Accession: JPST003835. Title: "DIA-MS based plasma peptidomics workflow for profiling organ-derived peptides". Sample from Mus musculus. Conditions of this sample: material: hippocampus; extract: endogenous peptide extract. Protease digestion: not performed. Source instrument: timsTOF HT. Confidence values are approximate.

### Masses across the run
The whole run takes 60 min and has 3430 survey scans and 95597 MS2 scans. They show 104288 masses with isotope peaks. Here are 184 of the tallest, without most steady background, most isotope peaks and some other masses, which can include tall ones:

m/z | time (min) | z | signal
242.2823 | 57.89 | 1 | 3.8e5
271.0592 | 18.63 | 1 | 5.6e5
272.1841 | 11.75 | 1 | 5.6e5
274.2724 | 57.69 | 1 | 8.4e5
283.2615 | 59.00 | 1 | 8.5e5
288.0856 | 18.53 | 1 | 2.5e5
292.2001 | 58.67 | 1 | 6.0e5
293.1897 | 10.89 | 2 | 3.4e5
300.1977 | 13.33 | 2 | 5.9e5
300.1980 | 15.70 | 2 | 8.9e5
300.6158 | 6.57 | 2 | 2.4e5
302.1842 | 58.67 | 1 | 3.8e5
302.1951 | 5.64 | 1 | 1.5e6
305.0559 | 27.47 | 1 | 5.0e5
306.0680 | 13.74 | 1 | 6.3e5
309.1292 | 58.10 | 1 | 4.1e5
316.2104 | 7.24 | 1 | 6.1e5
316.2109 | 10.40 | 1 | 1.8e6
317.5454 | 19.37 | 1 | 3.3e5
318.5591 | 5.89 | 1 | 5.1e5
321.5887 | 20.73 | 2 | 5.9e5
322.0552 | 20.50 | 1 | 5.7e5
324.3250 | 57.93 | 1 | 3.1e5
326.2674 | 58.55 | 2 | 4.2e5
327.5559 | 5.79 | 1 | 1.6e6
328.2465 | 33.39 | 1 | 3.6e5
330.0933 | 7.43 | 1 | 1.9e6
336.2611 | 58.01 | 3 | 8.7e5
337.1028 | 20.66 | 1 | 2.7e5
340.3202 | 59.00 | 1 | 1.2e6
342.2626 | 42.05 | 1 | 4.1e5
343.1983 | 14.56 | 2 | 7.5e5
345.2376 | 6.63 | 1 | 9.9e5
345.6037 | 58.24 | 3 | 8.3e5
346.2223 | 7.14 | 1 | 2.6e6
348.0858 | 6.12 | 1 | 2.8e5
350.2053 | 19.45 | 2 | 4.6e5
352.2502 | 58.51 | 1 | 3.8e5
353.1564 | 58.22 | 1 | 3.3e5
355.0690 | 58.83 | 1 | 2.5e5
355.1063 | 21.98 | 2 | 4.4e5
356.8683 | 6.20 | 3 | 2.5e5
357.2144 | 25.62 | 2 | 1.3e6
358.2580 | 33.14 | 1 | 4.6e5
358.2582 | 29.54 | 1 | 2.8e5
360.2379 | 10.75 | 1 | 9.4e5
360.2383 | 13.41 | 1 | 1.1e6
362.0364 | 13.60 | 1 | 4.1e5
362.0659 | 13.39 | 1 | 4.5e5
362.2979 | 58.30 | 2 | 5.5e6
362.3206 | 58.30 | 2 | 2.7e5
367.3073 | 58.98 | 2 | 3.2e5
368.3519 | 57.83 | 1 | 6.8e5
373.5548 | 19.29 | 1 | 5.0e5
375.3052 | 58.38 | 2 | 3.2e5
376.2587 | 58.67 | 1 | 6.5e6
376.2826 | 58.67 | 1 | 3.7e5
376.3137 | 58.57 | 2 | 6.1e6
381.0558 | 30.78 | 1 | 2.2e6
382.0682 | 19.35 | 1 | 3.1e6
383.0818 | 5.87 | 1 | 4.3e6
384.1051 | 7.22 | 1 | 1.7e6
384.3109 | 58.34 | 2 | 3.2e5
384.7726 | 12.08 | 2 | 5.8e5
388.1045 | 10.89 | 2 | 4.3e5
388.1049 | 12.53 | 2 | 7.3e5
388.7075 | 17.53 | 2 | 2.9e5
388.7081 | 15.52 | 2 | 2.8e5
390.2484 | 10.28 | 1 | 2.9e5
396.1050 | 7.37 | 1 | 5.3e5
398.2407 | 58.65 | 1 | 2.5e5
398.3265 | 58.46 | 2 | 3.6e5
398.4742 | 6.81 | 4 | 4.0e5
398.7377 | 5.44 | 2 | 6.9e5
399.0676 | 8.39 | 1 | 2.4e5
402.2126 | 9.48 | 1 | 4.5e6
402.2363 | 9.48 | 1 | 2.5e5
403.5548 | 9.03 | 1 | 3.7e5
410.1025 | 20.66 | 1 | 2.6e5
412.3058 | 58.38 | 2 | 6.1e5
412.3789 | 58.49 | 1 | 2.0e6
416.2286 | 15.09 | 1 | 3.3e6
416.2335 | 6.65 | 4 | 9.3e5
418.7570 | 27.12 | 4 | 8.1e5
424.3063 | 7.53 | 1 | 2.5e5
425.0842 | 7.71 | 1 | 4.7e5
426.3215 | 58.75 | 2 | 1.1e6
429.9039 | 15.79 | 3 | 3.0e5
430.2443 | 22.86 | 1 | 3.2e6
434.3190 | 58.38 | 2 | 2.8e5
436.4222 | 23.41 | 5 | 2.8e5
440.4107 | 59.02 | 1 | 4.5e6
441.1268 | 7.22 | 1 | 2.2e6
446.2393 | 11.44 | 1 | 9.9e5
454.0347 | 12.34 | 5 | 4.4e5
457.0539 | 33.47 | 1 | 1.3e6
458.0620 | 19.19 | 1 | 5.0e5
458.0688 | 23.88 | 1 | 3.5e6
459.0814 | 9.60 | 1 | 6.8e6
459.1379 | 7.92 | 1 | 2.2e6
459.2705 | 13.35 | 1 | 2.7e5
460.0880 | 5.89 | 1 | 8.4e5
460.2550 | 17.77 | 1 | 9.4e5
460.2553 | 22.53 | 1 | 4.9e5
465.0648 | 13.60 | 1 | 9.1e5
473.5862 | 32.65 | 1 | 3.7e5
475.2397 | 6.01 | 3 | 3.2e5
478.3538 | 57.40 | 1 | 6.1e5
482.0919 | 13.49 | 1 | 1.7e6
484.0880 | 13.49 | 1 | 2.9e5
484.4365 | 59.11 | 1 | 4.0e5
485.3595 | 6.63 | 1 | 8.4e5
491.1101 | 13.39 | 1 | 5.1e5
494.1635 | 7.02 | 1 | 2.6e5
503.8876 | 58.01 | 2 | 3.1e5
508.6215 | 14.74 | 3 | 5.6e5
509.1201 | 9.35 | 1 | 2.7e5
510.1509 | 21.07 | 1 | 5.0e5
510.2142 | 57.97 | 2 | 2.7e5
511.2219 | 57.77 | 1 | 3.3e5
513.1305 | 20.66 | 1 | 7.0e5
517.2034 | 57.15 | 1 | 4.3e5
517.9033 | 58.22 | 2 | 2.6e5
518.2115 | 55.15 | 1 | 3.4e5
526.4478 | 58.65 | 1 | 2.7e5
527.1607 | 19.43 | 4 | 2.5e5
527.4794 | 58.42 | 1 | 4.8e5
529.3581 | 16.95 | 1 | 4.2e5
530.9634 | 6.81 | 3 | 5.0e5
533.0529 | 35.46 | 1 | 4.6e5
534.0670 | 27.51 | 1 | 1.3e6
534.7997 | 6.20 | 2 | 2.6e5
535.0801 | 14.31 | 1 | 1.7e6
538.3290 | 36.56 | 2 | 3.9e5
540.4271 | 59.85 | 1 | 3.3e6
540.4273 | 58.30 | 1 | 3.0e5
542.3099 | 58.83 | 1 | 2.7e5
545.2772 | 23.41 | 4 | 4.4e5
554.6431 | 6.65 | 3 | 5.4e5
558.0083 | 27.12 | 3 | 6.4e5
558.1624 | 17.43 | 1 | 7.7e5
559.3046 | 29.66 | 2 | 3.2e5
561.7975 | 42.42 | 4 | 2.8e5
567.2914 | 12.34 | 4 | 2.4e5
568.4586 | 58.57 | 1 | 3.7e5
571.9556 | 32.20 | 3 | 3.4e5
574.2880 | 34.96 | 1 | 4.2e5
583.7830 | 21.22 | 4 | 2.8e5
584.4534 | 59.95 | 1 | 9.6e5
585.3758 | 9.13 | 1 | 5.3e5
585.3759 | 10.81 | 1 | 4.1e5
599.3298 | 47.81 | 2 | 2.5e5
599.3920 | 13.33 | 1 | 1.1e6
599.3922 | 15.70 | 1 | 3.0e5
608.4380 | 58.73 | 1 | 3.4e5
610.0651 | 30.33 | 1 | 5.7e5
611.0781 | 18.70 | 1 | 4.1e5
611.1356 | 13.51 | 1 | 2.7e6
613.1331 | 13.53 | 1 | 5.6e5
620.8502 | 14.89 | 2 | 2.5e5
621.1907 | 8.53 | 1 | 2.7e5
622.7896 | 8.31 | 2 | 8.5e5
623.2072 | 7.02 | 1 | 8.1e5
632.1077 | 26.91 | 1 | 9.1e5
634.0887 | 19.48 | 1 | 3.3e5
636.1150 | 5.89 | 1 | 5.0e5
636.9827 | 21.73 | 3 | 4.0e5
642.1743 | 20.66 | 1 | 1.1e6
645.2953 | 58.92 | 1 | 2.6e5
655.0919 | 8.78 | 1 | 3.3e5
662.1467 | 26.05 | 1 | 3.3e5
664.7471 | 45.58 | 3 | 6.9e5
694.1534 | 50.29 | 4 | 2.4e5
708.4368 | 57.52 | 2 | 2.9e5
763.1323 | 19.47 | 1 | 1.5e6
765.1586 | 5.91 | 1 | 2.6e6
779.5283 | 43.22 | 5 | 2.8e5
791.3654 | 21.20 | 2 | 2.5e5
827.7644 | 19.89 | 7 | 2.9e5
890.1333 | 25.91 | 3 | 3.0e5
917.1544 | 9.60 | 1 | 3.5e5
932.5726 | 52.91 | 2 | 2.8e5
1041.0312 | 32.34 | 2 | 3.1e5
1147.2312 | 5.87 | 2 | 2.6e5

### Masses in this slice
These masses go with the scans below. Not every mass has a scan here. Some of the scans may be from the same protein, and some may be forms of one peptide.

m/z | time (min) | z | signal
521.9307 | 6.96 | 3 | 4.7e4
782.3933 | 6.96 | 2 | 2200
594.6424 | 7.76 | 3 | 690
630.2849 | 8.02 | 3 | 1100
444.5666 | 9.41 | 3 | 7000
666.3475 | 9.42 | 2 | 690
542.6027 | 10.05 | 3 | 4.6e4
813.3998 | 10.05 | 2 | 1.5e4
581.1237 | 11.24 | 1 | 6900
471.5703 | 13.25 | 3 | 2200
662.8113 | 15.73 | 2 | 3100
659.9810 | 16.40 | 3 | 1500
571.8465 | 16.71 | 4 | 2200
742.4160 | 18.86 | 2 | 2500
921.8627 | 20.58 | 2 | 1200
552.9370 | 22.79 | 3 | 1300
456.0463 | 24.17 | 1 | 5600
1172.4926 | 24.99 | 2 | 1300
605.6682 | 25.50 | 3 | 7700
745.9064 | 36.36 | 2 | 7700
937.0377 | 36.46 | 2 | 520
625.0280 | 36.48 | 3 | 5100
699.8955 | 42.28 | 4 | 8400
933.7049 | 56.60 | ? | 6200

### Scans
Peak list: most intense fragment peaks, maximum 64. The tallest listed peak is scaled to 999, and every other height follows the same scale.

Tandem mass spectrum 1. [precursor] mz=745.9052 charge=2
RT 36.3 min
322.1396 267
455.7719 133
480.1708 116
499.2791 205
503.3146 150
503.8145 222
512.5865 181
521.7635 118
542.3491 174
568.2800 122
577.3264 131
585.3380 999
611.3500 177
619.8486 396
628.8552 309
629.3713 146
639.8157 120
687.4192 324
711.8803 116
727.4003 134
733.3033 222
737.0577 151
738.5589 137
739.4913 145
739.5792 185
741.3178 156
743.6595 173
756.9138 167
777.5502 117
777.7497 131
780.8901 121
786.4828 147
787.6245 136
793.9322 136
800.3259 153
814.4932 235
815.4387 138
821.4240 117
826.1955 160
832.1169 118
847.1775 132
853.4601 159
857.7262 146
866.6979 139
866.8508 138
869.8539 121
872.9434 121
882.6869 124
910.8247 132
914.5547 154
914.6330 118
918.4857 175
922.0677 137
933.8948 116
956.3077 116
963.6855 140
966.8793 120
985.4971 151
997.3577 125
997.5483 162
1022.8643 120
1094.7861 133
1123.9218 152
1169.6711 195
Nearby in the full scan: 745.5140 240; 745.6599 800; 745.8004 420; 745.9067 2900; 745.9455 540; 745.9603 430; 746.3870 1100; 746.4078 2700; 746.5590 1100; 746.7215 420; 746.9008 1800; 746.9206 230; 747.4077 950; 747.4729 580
Assignment: AYSPSAQVKWLLQ [strong, 90%]
Peak identities: 322.1396 (b(3)), 585.3380 (y(10)++), 611.3500 (int(PSAQVK)), 619.8486 (y(11)-H2O++), 628.8552 (y(11)++), 687.4192 (y(5)), 786.4828 (y(6)), 914.5547 (y(7)), 1169.6711 (y(10))

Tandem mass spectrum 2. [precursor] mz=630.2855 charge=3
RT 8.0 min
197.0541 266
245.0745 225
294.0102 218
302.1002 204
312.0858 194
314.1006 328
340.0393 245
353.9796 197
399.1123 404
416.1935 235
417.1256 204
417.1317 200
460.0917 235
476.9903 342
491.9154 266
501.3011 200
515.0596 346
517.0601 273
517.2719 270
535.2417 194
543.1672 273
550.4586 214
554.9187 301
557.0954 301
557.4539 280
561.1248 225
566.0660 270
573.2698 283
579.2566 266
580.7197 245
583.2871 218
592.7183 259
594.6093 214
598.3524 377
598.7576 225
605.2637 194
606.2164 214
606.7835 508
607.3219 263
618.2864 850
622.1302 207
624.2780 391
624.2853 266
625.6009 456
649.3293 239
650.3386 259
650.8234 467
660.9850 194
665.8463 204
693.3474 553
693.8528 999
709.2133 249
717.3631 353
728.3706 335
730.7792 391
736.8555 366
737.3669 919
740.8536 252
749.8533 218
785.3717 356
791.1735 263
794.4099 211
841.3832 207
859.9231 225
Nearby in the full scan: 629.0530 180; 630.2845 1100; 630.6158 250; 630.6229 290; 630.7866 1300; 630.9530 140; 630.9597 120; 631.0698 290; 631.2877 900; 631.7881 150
Assignment: GDEDSGDSDTSPKPSPKVA [strong, 90%]
Peak identities: 302.1002 (b(3)), 399.1123 (b(4)-H2O), 417.1256 (b(4)), 501.3011 (y(5)), 543.1672 (b(6)-H2O), 598.3524 (y(6)), 607.3219 (y(12)++), 624.2780 (parent-H2O+++), 693.3474 (y(14)++), 736.8555 (y(15)++), 785.3717 (y(16)-H2O++)

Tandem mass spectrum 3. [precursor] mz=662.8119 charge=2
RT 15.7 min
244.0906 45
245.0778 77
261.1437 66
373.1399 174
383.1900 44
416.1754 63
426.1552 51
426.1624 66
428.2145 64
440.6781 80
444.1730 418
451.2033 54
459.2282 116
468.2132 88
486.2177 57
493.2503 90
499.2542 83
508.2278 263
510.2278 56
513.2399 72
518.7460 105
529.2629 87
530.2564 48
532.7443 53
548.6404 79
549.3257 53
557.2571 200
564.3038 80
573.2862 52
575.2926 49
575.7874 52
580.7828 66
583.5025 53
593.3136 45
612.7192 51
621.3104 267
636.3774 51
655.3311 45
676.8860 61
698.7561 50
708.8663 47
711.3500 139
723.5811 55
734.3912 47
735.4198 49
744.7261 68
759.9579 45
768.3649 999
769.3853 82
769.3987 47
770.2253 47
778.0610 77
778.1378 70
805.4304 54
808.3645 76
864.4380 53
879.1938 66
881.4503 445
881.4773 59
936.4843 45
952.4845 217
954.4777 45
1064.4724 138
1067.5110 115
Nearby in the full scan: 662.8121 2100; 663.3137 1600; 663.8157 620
Assignment: GAEDALGGHQGALE [very strong, 99%]
Peak identities: 245.0778 (int(ED)), 261.1437 (y(2)), 373.1399 (b(4)), 416.1754 (a(5)), 426.1624 (b(5)-H2O), 444.1730 (b(5)), 499.2542 (y(5)-H2O), 529.2629 (a(6)), 532.7443 (b(12)++), 557.2571 (b(6)), 711.3500 (y(7)), 768.3649 (y(8)), 808.3645 (b(9)), 864.4380 (y(9)-NH3), 881.4503 (y(9)), 952.4845 (y(10)), 1064.4724 (b(12)), 1067.5110 (y(11))

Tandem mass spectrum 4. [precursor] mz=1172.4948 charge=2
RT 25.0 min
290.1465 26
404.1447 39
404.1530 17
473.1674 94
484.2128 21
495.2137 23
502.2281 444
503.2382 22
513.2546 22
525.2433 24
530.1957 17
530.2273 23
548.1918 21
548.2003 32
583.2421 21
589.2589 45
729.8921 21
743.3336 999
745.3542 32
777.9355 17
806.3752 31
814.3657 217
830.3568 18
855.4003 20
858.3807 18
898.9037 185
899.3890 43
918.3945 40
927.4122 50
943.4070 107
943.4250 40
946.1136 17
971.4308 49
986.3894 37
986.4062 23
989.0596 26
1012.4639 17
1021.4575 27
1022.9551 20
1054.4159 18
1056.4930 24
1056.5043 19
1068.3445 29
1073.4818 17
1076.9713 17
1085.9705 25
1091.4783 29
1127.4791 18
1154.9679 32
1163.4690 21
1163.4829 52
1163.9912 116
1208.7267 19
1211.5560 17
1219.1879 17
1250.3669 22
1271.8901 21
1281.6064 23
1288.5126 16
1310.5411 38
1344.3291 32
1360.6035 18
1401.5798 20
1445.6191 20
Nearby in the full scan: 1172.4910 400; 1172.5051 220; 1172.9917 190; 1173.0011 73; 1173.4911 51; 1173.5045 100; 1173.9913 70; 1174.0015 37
Assignment: (+42.01)-METSGPGPGESSELEAPGSPDDR [very strong, 99%]
Peak identities: 290.1465 (y(2)), 404.1447 (b(3)), 473.1674 (b(4)-H2O), 484.2128 (y(4)-H2O), 502.2281 (y(4)), 530.1957 (b(5)-H2O), 548.2003 (b(5)), 589.2589 (y(5)), 743.3336 (y(7)), 814.3657 (y(8)), 898.9037 (y(18)++), 918.3945 (y(19)-H2O++), 927.4122 (y(19)++), 943.4070 (y(9)), 1012.4639 (y(21)-H2O++), 1021.4575 (y(21)++), 1054.4159 (b(11)-H2O), 1056.4930 (y(10)), 1076.9713 (y(22)-H2O++), 1085.9705 (y(22)++), 1163.4829 (parent-H2O++), 1163.9912 (parent-NH3++), 1288.5126 (b(13)), 1401.5798 (b(14))

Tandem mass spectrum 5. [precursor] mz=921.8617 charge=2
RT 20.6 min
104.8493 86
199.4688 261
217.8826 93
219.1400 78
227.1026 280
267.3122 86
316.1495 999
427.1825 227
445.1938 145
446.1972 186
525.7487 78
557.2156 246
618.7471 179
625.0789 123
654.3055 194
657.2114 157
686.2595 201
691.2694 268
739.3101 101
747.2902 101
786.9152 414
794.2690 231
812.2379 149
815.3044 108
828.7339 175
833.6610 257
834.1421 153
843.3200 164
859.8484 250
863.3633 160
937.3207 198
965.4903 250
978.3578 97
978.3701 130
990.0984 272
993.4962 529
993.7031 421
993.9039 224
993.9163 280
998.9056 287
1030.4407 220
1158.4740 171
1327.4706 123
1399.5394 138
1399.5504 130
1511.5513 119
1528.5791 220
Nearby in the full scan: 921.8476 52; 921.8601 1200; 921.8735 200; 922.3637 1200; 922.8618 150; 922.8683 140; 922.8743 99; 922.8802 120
Assignment: EDSPQEEYQEYEPEA [strong, 90%]
Peak identities: 316.1495 (y(3)), 427.1825 (y(4)-H2O), 445.1938 (y(4)), 557.2156 (b(5)), 686.2595 (b(6)), 815.3044 (b(7)), 978.3701 (b(8))

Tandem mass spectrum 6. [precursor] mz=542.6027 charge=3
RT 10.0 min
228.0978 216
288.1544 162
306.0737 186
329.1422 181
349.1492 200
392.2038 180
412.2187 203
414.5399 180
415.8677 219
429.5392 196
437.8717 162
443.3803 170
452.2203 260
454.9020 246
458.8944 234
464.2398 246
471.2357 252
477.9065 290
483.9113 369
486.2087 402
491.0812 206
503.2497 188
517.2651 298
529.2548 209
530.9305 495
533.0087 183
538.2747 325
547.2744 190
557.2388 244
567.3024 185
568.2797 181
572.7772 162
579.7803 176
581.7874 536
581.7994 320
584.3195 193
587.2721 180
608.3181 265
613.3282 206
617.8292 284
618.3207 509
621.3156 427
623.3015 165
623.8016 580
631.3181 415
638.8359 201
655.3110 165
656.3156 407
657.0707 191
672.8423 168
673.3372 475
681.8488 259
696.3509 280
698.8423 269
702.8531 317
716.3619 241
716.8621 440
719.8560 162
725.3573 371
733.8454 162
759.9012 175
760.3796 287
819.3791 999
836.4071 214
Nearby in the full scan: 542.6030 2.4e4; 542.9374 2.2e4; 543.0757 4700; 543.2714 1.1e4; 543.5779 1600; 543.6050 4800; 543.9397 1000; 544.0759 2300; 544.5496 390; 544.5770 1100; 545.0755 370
Assignment: NAYHAVYKQSVTSSA [very strong, 99%]
Peak identities: 288.1544 (int(SVT)), 349.1492 (b(3)), 464.2398 (y(5)), 471.2357 (int(YHAV)), 486.2087 (b(4)), 529.2548 (b(9)-H2O++), 538.2747 (b(9)++), 557.2388 (b(5)), 572.7772 (b(10)-H2O++), 581.7874 (b(10)++), 631.3181 (b(11)++), 656.3156 (b(6)), 672.8423 (b(12)-H2O++), 673.3372 (b(12)-NH3++), 681.8488 (b(12)++), 716.3619 (b(13)-H2O++), 725.3573 (b(13)++), 819.3791 (b(7))

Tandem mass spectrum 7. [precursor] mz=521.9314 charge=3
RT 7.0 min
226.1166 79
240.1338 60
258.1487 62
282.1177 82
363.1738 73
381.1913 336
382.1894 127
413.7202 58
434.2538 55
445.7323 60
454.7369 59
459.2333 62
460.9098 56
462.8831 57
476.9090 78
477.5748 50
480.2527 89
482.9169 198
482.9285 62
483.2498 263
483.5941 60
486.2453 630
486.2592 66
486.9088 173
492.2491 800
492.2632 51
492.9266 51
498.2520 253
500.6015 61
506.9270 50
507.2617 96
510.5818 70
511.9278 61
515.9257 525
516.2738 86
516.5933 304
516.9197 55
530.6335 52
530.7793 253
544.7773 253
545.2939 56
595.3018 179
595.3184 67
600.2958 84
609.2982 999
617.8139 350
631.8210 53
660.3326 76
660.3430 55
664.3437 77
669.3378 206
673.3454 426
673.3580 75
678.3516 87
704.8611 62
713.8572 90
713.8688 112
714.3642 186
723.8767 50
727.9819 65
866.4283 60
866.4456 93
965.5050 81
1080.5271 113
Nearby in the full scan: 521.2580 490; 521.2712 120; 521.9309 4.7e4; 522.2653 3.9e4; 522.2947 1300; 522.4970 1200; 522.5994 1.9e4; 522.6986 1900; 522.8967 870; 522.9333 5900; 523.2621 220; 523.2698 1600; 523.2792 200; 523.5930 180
Assignment: HGSVVSTRTYEKEA [very strong, 99%]
Peak identities: 282.1177 (b(3)), 363.1738 (b(4)-H2O), 381.1913 (b(4)), 454.7369 (b(9)-NH3++), 480.2527 (b(5)), 515.9257 (parent-H2O+++), 544.7773 (b(10)++), 600.2958 (b(11)-H2O++), 609.2982 (b(11)++), 664.3437 (b(12)-H2O++), 673.3454 (b(12)++), 704.8611 (y(13)-H2O++), 713.8572 (y(13)++)

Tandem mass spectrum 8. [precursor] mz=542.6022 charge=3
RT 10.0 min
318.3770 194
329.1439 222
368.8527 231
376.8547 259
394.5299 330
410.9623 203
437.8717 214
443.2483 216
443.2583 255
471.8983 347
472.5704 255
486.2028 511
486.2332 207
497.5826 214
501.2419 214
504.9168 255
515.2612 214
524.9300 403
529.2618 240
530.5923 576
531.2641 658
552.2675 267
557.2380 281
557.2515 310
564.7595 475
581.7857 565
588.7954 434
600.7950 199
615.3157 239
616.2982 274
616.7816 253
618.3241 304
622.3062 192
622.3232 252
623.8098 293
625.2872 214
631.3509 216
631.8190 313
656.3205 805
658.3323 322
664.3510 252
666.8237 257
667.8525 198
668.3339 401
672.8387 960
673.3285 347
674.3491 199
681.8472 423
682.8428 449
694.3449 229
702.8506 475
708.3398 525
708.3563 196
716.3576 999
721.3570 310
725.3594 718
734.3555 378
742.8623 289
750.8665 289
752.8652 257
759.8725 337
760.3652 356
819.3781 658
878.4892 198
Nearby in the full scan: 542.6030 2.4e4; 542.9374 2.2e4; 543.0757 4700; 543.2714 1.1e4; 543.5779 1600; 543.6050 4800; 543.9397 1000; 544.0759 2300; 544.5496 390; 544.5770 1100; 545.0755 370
The same precursor as scan 6 and at about the same time. The peaks in common include that scan's b(4), b(5), b(6), b(7), b(10)++, b(12)++ and b(13)++.
Assignment: NAYHAVYKQSVTSSA [very strong, 99%]
Peak identities: 443.2583 (int(KQSV)), 486.2028 (b(4)), 529.2618 (b(9)-H2O++), 557.2515 (b(5)), 581.7857 (b(10)++), 622.3062 (b(11)-H2O++), 656.3205 (b(6)), 672.8387 (b(12)-H2O++), 673.3285 (b(12)-NH3++), 681.8472 (b(12)++), 716.3576 (b(13)-H2O++), 725.3594 (b(13)++), 759.8725 (b(14)-H2O++), 760.3652 (b(14)-NH3++), 819.3781 (b(7))

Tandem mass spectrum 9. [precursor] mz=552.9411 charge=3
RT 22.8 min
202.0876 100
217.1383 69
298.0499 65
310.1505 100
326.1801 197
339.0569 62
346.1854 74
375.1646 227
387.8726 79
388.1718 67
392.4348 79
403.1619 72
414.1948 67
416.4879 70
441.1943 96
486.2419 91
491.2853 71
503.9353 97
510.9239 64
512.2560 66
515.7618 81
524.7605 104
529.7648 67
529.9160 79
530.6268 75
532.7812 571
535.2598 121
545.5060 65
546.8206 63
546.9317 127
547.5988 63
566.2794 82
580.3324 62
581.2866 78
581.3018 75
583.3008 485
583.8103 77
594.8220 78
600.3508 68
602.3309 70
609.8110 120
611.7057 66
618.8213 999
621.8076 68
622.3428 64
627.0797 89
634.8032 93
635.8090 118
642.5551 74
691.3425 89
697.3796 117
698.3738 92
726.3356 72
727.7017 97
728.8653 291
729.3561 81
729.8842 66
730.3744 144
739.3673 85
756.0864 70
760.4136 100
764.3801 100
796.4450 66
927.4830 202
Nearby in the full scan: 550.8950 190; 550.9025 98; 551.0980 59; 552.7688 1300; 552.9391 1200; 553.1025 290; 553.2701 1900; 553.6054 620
Assignment: EAGYATHMVGKWHLG [very strong, 99%]
Peak identities: 310.1505 (int(ATH)), 326.1801 (y(3)), 403.1619 (b(4)-H2O), 441.1943 (int(ATHM)), 486.2419 (y(13)+++), 512.2560 (y(4)), 532.7812 (y(9)++), 546.9317 (parent-H2O+++), 583.3008 (y(10)++), 609.8110 (y(11)-H2O++), 618.8213 (y(11)++), 691.3425 (y(12)-H2O++), 697.3796 (y(6)), 726.3356 (b(13)-NH3++), 728.8653 (y(13)++), 764.3801 (y(14)++), 796.4450 (y(7)), 927.4830 (y(8))

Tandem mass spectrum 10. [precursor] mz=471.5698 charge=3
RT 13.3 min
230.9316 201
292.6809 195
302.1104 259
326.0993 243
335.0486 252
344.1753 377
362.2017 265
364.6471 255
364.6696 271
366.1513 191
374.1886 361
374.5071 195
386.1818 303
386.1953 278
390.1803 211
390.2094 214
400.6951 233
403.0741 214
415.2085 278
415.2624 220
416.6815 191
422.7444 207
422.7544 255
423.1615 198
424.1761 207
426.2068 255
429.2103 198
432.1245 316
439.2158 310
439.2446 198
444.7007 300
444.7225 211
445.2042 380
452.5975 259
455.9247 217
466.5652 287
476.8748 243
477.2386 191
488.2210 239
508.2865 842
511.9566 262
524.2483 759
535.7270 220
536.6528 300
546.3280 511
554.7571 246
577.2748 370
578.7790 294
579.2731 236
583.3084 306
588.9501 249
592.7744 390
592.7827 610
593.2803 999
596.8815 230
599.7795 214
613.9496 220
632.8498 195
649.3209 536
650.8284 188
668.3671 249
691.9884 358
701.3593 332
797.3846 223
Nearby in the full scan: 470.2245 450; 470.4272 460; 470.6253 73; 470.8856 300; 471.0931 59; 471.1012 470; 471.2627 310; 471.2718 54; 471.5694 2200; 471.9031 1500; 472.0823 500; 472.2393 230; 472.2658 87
Assignment: KSREADSMAAHLP [strong, 90%]
Peak identities: 344.1753 (b(6)++), 444.7007 (b(8)-NH3++), 508.2865 (y(5)), 524.2483 (b(10)++), 592.7744 (b(11)++), 649.3209 (b(12)++)

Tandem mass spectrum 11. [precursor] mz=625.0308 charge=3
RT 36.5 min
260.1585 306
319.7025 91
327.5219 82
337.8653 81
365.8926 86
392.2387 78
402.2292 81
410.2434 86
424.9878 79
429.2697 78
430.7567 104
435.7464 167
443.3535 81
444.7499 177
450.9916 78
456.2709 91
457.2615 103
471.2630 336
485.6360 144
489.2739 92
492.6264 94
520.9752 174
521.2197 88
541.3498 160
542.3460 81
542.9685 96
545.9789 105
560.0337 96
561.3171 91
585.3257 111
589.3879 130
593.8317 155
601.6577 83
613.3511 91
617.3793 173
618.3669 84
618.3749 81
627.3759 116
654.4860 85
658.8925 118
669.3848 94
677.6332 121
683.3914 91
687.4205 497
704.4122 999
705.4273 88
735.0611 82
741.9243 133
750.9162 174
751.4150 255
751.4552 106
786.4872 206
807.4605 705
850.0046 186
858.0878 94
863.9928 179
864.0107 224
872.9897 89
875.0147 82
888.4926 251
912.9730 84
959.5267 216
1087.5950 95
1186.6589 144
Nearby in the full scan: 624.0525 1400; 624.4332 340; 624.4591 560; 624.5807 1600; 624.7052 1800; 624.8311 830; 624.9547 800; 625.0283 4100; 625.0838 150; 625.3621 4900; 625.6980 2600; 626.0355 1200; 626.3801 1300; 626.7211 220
Relative to scan 1, this peptide measures about 382.27 Da heavier. Shared peaks include scan 1's y(5) and y(6). Shifted by that mass: scan 1's b(3) to 704.4122 (b(6) here).
Assignment: LLRAYSPSAQVKWLLQ [very strong, 99%]
Peak identities: 260.1585 (y(2)), 435.7464 (b(8)-H2O++), 444.7499 (b(8)++), 471.2630 (b(9)-H2O++), 541.3498 (int(KWLL)), 585.3257 (b(11)-NH3++), 593.8317 (b(11)++), 617.3793 (b(5)), 687.4205 (y(5)), 704.4122 (b(6)), 741.9243 (b(13)-H2O++), 750.9162 (b(13)++), 751.4150 (b(13)++ M+1), 786.4872 (y(6)), 807.4605 (b(14)++), 864.0107 (b(15)++), 888.4926 (b(8)), 959.5267 (b(9)), 1087.5950 (b(10)), 1186.6589 (b(11))

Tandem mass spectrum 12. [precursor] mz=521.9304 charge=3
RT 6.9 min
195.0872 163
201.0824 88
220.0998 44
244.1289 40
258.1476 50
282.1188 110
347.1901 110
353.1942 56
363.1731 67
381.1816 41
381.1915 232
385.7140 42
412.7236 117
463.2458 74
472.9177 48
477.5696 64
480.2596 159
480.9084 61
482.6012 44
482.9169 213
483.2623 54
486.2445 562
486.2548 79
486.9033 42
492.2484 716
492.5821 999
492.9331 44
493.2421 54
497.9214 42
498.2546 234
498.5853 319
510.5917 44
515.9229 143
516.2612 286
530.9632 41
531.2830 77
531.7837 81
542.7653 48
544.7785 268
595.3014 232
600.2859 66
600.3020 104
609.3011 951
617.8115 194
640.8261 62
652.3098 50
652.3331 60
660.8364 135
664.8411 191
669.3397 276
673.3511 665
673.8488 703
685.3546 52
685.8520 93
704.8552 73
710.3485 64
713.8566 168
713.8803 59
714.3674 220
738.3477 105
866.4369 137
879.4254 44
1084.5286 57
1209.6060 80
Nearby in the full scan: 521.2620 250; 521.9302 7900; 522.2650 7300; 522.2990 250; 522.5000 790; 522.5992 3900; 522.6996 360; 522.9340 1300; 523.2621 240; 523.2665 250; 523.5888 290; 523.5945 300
The same precursor as scan 7 and at about the same time. Recurring here: scan 7's b(3), b(4), b(5), b(10)++, b(11)++, b(12)++ and y(13)++.
Assignment: HGSVVSTRTYEKEA [very strong, 99%]
Peak identities: 195.0872 (b(2)), 244.1289 (int(GSV)), 282.1188 (b(3)), 347.1901 (y(3)), 353.1942 (a(4)), 363.1731 (b(4)-H2O), 381.1915 (b(4)), 412.7236 (b(8)++), 463.2458 (b(9)++), 480.2596 (b(5)), 515.9229 (parent-H2O+++), 516.2612 (parent-NH3+++), 542.7653 (y(9)++), 544.7785 (b(10)++), 600.2859 (b(11)-H2O++), 609.3011 (b(11)++), 664.8411 (b(12)-NH3++), 673.3511 (b(12)++), 673.8488 (b(12)++ M+1), 685.3546 (y(12)++), 704.8552 (y(13)-H2O++), 713.8566 (y(13)++), 879.4254 (y(7)-NH3), 1084.5286 (y(9))

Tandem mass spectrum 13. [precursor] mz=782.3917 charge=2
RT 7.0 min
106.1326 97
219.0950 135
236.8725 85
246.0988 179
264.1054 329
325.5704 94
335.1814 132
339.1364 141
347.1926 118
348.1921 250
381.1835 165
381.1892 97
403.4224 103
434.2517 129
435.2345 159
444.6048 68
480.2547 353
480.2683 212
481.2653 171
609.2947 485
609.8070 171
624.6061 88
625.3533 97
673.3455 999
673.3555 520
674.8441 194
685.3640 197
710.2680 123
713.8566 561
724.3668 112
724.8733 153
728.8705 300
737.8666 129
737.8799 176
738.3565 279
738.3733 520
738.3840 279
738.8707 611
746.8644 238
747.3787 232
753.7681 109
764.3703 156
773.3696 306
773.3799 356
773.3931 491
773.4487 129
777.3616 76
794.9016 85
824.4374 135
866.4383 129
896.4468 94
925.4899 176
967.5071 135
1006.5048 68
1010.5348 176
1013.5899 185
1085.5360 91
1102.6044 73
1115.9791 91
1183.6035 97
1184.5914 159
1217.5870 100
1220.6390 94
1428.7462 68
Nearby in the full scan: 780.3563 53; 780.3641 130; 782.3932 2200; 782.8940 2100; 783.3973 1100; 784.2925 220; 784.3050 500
Same neutral mass as scan 12, in a different charge state and at about the same time. The peaks in common include that scan's b(4), b(5), b(11)++, b(12)++, y(3), y(12)++ and y(13)++.
Assignment: HGSVVSTRTYEKEA [very strong, 99%]
Peak identities: 219.0950 (y(2)), 264.1054 (b(3)-H2O), 347.1926 (y(3)), 381.1892 (b(4)), 480.2547 (b(5)), 609.2947 (b(11)++), 673.3455 (b(12)++), 685.3640 (y(12)++), 713.8566 (y(13)++), 728.8705 (b(13)-H2O++), 737.8666 (b(13)++), 773.3799 (parent-H2O++), 824.4374 (b(8)), 896.4468 (y(7)), 925.4899 (b(9)), 1183.6035 (y(10)), 1217.5870 (b(11))

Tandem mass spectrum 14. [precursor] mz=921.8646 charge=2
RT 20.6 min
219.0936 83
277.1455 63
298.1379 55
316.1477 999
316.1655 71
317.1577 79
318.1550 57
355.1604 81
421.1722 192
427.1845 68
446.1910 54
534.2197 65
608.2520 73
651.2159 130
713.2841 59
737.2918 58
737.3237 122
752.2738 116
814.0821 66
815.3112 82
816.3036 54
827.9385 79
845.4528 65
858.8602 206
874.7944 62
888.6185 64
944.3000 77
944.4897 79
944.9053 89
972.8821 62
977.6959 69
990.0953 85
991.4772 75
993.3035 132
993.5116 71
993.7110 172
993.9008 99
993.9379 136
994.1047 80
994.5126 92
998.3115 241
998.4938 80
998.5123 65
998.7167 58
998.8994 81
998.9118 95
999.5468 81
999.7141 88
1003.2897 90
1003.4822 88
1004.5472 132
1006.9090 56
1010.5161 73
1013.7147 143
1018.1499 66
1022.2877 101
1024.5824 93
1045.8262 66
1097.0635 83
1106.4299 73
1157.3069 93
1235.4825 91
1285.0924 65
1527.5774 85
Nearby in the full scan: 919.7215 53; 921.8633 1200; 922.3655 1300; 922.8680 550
Assignment: EDSPQEEYQEYEPEA [strong, 90%]
Peak identities: 219.0936 (y(2)), 298.1379 (y(3)-H2O), 316.1477 (y(3)), 355.1604 (int(PQE)), 421.1722 (int(EYQ)), 427.1845 (y(4)-H2O), 608.2520 (y(5)), 737.2918 (y(6)), 815.3112 (b(7)), 1106.4299 (b(9)), 1235.4825 (b(10)), 1527.5774 (b(12))

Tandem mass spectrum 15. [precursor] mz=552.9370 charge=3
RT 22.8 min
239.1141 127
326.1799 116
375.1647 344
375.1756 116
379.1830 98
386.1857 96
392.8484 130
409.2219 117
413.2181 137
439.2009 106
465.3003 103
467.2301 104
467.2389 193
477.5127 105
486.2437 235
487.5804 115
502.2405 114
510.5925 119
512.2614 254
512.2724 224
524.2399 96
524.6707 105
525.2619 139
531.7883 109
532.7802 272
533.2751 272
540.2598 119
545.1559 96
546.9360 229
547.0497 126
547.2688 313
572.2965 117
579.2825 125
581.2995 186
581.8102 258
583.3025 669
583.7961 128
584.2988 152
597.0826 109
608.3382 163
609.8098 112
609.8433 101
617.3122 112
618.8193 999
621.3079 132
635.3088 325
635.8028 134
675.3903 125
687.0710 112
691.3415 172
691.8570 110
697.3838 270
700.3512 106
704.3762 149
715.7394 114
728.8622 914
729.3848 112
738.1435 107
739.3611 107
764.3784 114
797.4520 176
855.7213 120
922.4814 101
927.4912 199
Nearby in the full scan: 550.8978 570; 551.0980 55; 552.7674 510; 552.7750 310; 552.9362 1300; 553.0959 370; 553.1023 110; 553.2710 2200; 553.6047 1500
The same precursor as scan 9 and at about the same time. The peaks in common include scan 9's y(6), y(8), y(9)++, y(10)++, y(11)++, y(13)++, y(13)+++ and y(14)++.
Assignment: EAGYATHMVGKWHLG [very strong, 99%]
Peak identities: 239.1141 (int(TH)), 326.1799 (y(3)), 467.2389 (y(12)+++), 486.2437 (y(13)+++), 512.2614 (y(4)), 532.7802 (y(9)++), 546.9360 (parent-H2O+++), 547.2688 (parent-NH3+++), 583.3025 (y(10)++), 609.8098 (y(11)-H2O++), 618.8193 (y(11)++), 691.3415 (y(12)-H2O++), 697.3838 (y(6)), 700.3512 (y(12)++), 728.8622 (y(13)++), 764.3784 (y(14)++), 927.4912 (y(8))

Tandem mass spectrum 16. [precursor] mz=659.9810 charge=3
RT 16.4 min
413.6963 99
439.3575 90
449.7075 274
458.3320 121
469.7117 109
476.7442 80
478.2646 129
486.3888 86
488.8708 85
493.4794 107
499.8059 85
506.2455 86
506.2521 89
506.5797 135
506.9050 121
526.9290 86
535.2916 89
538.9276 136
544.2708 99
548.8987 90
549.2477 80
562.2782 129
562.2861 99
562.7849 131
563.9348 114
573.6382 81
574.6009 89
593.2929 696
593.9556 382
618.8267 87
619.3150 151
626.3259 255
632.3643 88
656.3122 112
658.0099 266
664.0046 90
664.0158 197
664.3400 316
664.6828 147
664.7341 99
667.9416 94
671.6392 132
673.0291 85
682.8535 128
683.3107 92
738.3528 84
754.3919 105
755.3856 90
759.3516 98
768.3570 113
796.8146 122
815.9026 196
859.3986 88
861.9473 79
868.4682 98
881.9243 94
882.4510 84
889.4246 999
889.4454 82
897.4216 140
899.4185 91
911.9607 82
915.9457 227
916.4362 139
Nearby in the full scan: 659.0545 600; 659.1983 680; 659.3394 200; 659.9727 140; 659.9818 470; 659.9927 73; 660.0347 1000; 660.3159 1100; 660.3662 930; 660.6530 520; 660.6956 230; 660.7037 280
Assignment: AEPAERGAEDALGGHQGALE [strong, 90%]
Peak identities: 476.7442 (y(10)++), 549.2477 (b(11)++), 768.3570 (y(8)), 859.3986 (b(18)++), 889.4246 (y(18)++), 915.9457 (b(19)++)

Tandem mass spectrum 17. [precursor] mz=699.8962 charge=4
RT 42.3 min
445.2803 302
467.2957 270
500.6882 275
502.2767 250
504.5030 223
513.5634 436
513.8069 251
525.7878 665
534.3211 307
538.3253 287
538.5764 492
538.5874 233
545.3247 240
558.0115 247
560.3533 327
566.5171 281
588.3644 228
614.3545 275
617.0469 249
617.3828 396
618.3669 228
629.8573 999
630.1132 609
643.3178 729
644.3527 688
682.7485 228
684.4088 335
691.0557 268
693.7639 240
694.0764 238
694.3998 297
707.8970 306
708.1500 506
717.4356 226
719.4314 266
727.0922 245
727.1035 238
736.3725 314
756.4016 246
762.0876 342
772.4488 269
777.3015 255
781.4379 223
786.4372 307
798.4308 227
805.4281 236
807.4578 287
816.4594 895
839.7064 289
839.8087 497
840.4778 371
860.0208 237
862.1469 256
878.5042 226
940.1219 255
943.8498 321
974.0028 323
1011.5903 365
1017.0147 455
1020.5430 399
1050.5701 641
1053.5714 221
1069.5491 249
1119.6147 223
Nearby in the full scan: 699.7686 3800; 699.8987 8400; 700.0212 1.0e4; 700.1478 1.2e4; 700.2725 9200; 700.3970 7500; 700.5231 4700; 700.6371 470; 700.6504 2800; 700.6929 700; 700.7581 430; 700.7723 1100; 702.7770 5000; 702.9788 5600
Assignment: unidentified

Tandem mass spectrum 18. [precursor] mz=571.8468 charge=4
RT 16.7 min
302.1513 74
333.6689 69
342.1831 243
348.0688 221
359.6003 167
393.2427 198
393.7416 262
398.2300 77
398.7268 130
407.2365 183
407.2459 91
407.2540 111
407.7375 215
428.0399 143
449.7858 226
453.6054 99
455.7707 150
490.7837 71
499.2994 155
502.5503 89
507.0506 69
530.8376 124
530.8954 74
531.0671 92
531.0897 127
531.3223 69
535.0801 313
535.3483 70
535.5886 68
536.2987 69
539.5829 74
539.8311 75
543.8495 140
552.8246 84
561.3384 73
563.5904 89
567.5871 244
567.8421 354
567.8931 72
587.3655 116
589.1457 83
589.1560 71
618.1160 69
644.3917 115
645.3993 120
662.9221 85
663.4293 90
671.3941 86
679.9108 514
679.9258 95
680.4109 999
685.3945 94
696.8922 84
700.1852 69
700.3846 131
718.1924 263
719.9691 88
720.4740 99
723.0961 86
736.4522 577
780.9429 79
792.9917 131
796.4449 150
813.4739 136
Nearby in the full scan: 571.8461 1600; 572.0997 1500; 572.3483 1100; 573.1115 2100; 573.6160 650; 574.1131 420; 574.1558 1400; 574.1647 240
Assignment: KRWTQLLANSATRKKKLLE [strong, 90%]
Peak identities: 342.1831 (b(5)-NH3++), 398.2300 (b(6)-H2O++), 398.7268 (b(6)-NH3++), 407.2365 (b(6)++), 453.6054 (y(12)+++), 490.7837 (b(8)-NH3++), 499.2994 (b(8)++), 535.3483 (y(9)-NH3++), 543.8495 (y(9)++), 567.5871 (parent-NH3++++), 567.8421 (parent-NH3++++ M+1), 587.3655 (y(10)++), 644.3917 (y(11)++), 671.3941 (y(12)-NH3++), 679.9108 (y(12)++), 700.3846 (b(5)), 736.4522 (y(13)++), 792.9917 (y(14)++), 796.4449 (b(6)-NH3), 813.4739 (b(6))

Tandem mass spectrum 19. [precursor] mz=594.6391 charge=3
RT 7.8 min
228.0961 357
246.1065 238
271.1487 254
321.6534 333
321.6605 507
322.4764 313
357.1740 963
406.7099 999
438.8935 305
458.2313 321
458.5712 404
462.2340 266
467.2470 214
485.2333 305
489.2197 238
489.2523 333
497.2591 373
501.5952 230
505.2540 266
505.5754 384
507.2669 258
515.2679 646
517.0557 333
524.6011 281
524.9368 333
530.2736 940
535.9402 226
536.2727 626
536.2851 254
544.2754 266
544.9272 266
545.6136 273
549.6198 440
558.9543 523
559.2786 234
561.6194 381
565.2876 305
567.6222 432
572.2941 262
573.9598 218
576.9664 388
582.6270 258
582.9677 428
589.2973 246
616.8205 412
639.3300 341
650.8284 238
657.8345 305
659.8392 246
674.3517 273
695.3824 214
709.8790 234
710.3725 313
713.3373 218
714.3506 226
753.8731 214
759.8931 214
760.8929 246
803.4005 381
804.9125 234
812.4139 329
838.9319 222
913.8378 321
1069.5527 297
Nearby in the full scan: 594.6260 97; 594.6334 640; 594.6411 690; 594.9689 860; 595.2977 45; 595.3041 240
Relative to scan 6, this peptide measures about 156.11 Da heavier. Shifted by that mass, divided by the ion's charge: scan 6's b(3) to 505.2540 (b(4) here), b(5) to 713.3373 (b(6) here), b(6) to 812.4139 (b(7) here), b(10)++ to 659.8392 (b(11)++ here), b(12)++ to 759.8931 (b(13)++ here).
Assignment: RNAYHAVYKQSVTSSA [very strong, 99%]
Peak identities: 246.1065 (y(3)-H2O), 271.1487 (b(2)), 321.6605 (b(5)++), 357.1740 (b(6)++), 406.7099 (b(7)++), 505.2540 (b(4)), 639.3300 (y(12)++), 650.8284 (b(11)-H2O++), 659.8392 (b(11)++), 713.3373 (b(6)), 759.8931 (b(13)++), 803.4005 (b(14)++), 812.4139 (b(7)), 1069.5527 (y(10))

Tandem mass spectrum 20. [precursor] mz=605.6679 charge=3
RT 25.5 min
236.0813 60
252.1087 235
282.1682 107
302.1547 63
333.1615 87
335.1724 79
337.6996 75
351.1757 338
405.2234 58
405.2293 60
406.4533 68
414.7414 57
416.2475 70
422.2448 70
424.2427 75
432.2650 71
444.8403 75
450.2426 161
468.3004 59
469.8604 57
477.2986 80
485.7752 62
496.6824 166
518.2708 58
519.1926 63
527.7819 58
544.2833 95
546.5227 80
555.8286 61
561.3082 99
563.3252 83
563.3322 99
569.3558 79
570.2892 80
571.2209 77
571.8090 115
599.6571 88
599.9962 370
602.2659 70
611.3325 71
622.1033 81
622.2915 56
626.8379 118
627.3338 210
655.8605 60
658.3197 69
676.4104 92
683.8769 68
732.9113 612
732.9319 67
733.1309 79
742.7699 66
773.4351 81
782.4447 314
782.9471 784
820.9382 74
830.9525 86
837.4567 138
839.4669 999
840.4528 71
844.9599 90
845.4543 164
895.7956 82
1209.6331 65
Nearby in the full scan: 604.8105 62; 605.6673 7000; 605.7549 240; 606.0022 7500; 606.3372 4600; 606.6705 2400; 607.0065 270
Assignment: HNVVLLSTNYLETRR [very strong, 99%]
Peak identities: 252.1087 (b(2)), 282.1682 (b(5)++), 333.1615 (b(3)-H2O), 337.6996 (y(5)++), 351.1757 (b(3)), 432.2650 (y(3)), 450.2426 (b(4)), 544.2833 (y(4)-NH3), 561.3082 (y(4)), 563.3322 (b(5)), 570.2892 (y(9)++), 599.6571 (parent-H2O+++), 599.9962 (parent-NH3+++), 626.8379 (y(10)++), 676.4104 (b(6)), 732.9113 (y(12)++), 773.4351 (y(13)-H2O++), 782.4447 (y(13)++), 820.9382 (b(14)++), 830.9525 (y(14)-NH3++), 837.4567 (y(6)), 839.4669 (y(14)++)

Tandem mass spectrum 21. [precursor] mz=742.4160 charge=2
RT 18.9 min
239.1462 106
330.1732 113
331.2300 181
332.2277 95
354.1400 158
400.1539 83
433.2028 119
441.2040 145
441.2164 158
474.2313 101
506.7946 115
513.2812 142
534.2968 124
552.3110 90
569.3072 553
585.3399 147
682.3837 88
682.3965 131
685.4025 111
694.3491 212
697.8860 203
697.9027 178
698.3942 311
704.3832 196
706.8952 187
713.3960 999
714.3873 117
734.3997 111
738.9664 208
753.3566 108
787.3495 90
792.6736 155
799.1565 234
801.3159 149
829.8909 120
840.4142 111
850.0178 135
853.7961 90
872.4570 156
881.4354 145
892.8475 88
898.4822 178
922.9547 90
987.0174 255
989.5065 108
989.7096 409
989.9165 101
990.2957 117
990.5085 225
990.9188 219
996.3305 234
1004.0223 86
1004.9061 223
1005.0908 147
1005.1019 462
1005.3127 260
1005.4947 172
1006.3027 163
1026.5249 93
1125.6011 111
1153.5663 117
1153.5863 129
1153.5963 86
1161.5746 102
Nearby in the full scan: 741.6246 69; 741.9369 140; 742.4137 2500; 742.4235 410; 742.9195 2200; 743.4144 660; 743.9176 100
Assignment: (+42.01)-SRSVLQPSQQKLA [strong, 95%]
Peak identities: 331.2300 (y(3)), 506.7946 (y(9)++), 513.2812 (b(9)++), 585.3399 (b(5)), 685.4025 (a(6)), 697.8860 (b(12)++), 698.3942 (b(12)++ M+1), 713.3960 (b(6)), 1125.6011 (a(10)), 1153.5963 (b(10))

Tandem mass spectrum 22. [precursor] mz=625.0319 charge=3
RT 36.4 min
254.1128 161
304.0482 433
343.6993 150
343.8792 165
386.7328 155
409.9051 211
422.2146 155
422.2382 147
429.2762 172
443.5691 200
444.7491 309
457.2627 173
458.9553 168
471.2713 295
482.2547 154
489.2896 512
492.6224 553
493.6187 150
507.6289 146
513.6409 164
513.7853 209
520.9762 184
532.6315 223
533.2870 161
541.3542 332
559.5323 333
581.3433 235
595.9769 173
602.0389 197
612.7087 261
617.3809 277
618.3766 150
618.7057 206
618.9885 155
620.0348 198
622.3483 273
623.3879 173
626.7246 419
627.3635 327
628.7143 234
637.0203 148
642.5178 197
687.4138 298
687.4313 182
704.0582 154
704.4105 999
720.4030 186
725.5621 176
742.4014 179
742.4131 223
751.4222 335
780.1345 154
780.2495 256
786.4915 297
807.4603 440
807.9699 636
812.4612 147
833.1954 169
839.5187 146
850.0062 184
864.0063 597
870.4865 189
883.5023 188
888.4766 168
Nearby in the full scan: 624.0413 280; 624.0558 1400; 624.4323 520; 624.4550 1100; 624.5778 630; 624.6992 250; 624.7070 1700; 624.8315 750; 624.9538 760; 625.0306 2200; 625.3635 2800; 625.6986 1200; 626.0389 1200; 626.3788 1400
Same precursor as scan 11 and at about the same time. The peaks in common include that scan's b(5), b(6), b(8), b(8)++, b(14)++, b(15)++, y(5) and y(6).
Assignment: LLRAYSPSAQVKWLLQ [strong, 90%]
Peak identities: 343.6993 (b(6)-H2O++), 444.7491 (b(8)++), 471.2713 (b(9)-H2O++), 617.3809 (b(5)), 687.4138 (y(5)), 704.4105 (b(6)), 742.4014 (b(13)-NH3++), 786.4915 (y(6)), 807.4603 (b(14)++), 864.0063 (b(15)++), 870.4865 (b(8)-H2O), 888.4766 (b(8))

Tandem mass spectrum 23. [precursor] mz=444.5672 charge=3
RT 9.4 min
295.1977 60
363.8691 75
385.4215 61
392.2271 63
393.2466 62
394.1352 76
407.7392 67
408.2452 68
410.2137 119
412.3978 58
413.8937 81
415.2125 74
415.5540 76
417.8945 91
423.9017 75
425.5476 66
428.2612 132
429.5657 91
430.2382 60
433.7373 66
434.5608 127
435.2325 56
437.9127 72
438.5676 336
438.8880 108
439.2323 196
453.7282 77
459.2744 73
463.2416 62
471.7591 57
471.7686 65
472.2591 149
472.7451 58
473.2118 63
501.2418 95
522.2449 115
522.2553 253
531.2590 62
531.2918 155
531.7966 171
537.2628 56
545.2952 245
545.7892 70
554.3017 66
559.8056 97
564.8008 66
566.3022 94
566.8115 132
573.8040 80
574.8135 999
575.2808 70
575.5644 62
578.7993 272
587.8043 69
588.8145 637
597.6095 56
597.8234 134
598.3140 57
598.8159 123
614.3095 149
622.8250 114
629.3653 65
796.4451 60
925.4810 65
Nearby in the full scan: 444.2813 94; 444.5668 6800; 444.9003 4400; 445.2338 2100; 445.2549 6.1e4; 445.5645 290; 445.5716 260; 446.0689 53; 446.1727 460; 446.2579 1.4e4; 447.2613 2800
Assignment: SALRSAAREFSH [strong, 90%]
Peak identities: 415.5540 (y(11)+++), 428.2612 (b(4)), 438.5676 (parent-H2O+++), 438.8880 (parent-NH3+++), 463.2416 (b(9)-NH3++), 471.7591 (b(9)++), 522.2553 (y(9)-NH3++), 545.2952 (b(10)++), 578.7993 (y(10)-NH3++), 588.8145 (b(11)++), 614.3095 (y(11)-NH3++), 622.8250 (y(11)++), 796.4451 (b(8)-NH3), 925.4810 (b(9)-NH3)

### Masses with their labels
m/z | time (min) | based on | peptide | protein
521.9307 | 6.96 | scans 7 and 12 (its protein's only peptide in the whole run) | HGSVVSTRTYEKEA | Fabp3 (rests on one peptide)
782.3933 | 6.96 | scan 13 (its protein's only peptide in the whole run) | HGSVVSTRTYEKEA | Fabp3 (rests on one peptide)
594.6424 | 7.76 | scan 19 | RNAYHAVYKQSVTSSA | Nckap1
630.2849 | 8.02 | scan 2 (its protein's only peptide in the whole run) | GDEDSGDSDTSPKPSPKVA | Dlgap1 (rests on one peptide)
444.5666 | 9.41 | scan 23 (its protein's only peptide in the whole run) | SALRSAAREFSH | Cntnap1 (rests on one peptide)
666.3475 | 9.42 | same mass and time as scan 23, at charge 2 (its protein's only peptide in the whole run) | SALRSAAREFSH | Cntnap1 (rests on one peptide)
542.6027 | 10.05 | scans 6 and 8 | NAYHAVYKQSVTSSA | Nckap1
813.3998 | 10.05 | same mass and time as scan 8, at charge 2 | NAYHAVYKQSVTSSA | Nckap1
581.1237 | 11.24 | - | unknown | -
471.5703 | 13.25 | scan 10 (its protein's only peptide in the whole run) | KSREADSMAAHLP | Mbip (rests on one peptide)
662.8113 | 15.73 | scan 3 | GAEDALGGHQGALE | Crh
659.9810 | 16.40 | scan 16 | AEPAERGAEDALGGHQGALE | Crh
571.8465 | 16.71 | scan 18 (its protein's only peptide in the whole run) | KRWTQLLANSATRKKKLLE | Sptan1 (rests on one peptide)
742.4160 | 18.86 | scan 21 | (+42.01)-SRSVLQPSQQKLA | Nckap1
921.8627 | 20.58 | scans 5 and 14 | EDSPQEEYQEYEPEA | Sncb
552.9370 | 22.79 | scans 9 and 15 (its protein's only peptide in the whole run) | EAGYATHMVGKWHLG | Arsb (rests on one peptide)
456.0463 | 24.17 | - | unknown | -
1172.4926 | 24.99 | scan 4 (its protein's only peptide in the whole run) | (+42.01)-METSGPGPGESSELEAPGSPDDR | Tmem242 (rests on one peptide)
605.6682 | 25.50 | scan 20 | HNVVLLSTNYLETRR | Letmd1
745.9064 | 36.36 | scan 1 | AYSPSAQVKWLLQ | Rin1
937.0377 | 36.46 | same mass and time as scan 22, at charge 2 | LLRAYSPSAQVKWLLQ | Rin1
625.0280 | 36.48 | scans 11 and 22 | LLRAYSPSAQVKWLLQ | Rin1
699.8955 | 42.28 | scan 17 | unknown | -
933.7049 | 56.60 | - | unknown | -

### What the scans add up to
- Scans 1, 11 and 22: 2 peptides of Ras and Rab interactor 1 (Rin1, Q921Q7). These scans cover residues 491-506 of its 763 residues.
- Scans 3 and 16: 2 peptides of Corticoliberin (Crh, Q8CIT0). These scans cover residues 121-140 of its 187 residues.
- Scans 6, 8, 19 and 21: 3 peptides of Nck-associated protein 1 (Nckap1, P28660). These scans cover residues 2-14 and 1113-1128 of its 1128 residues.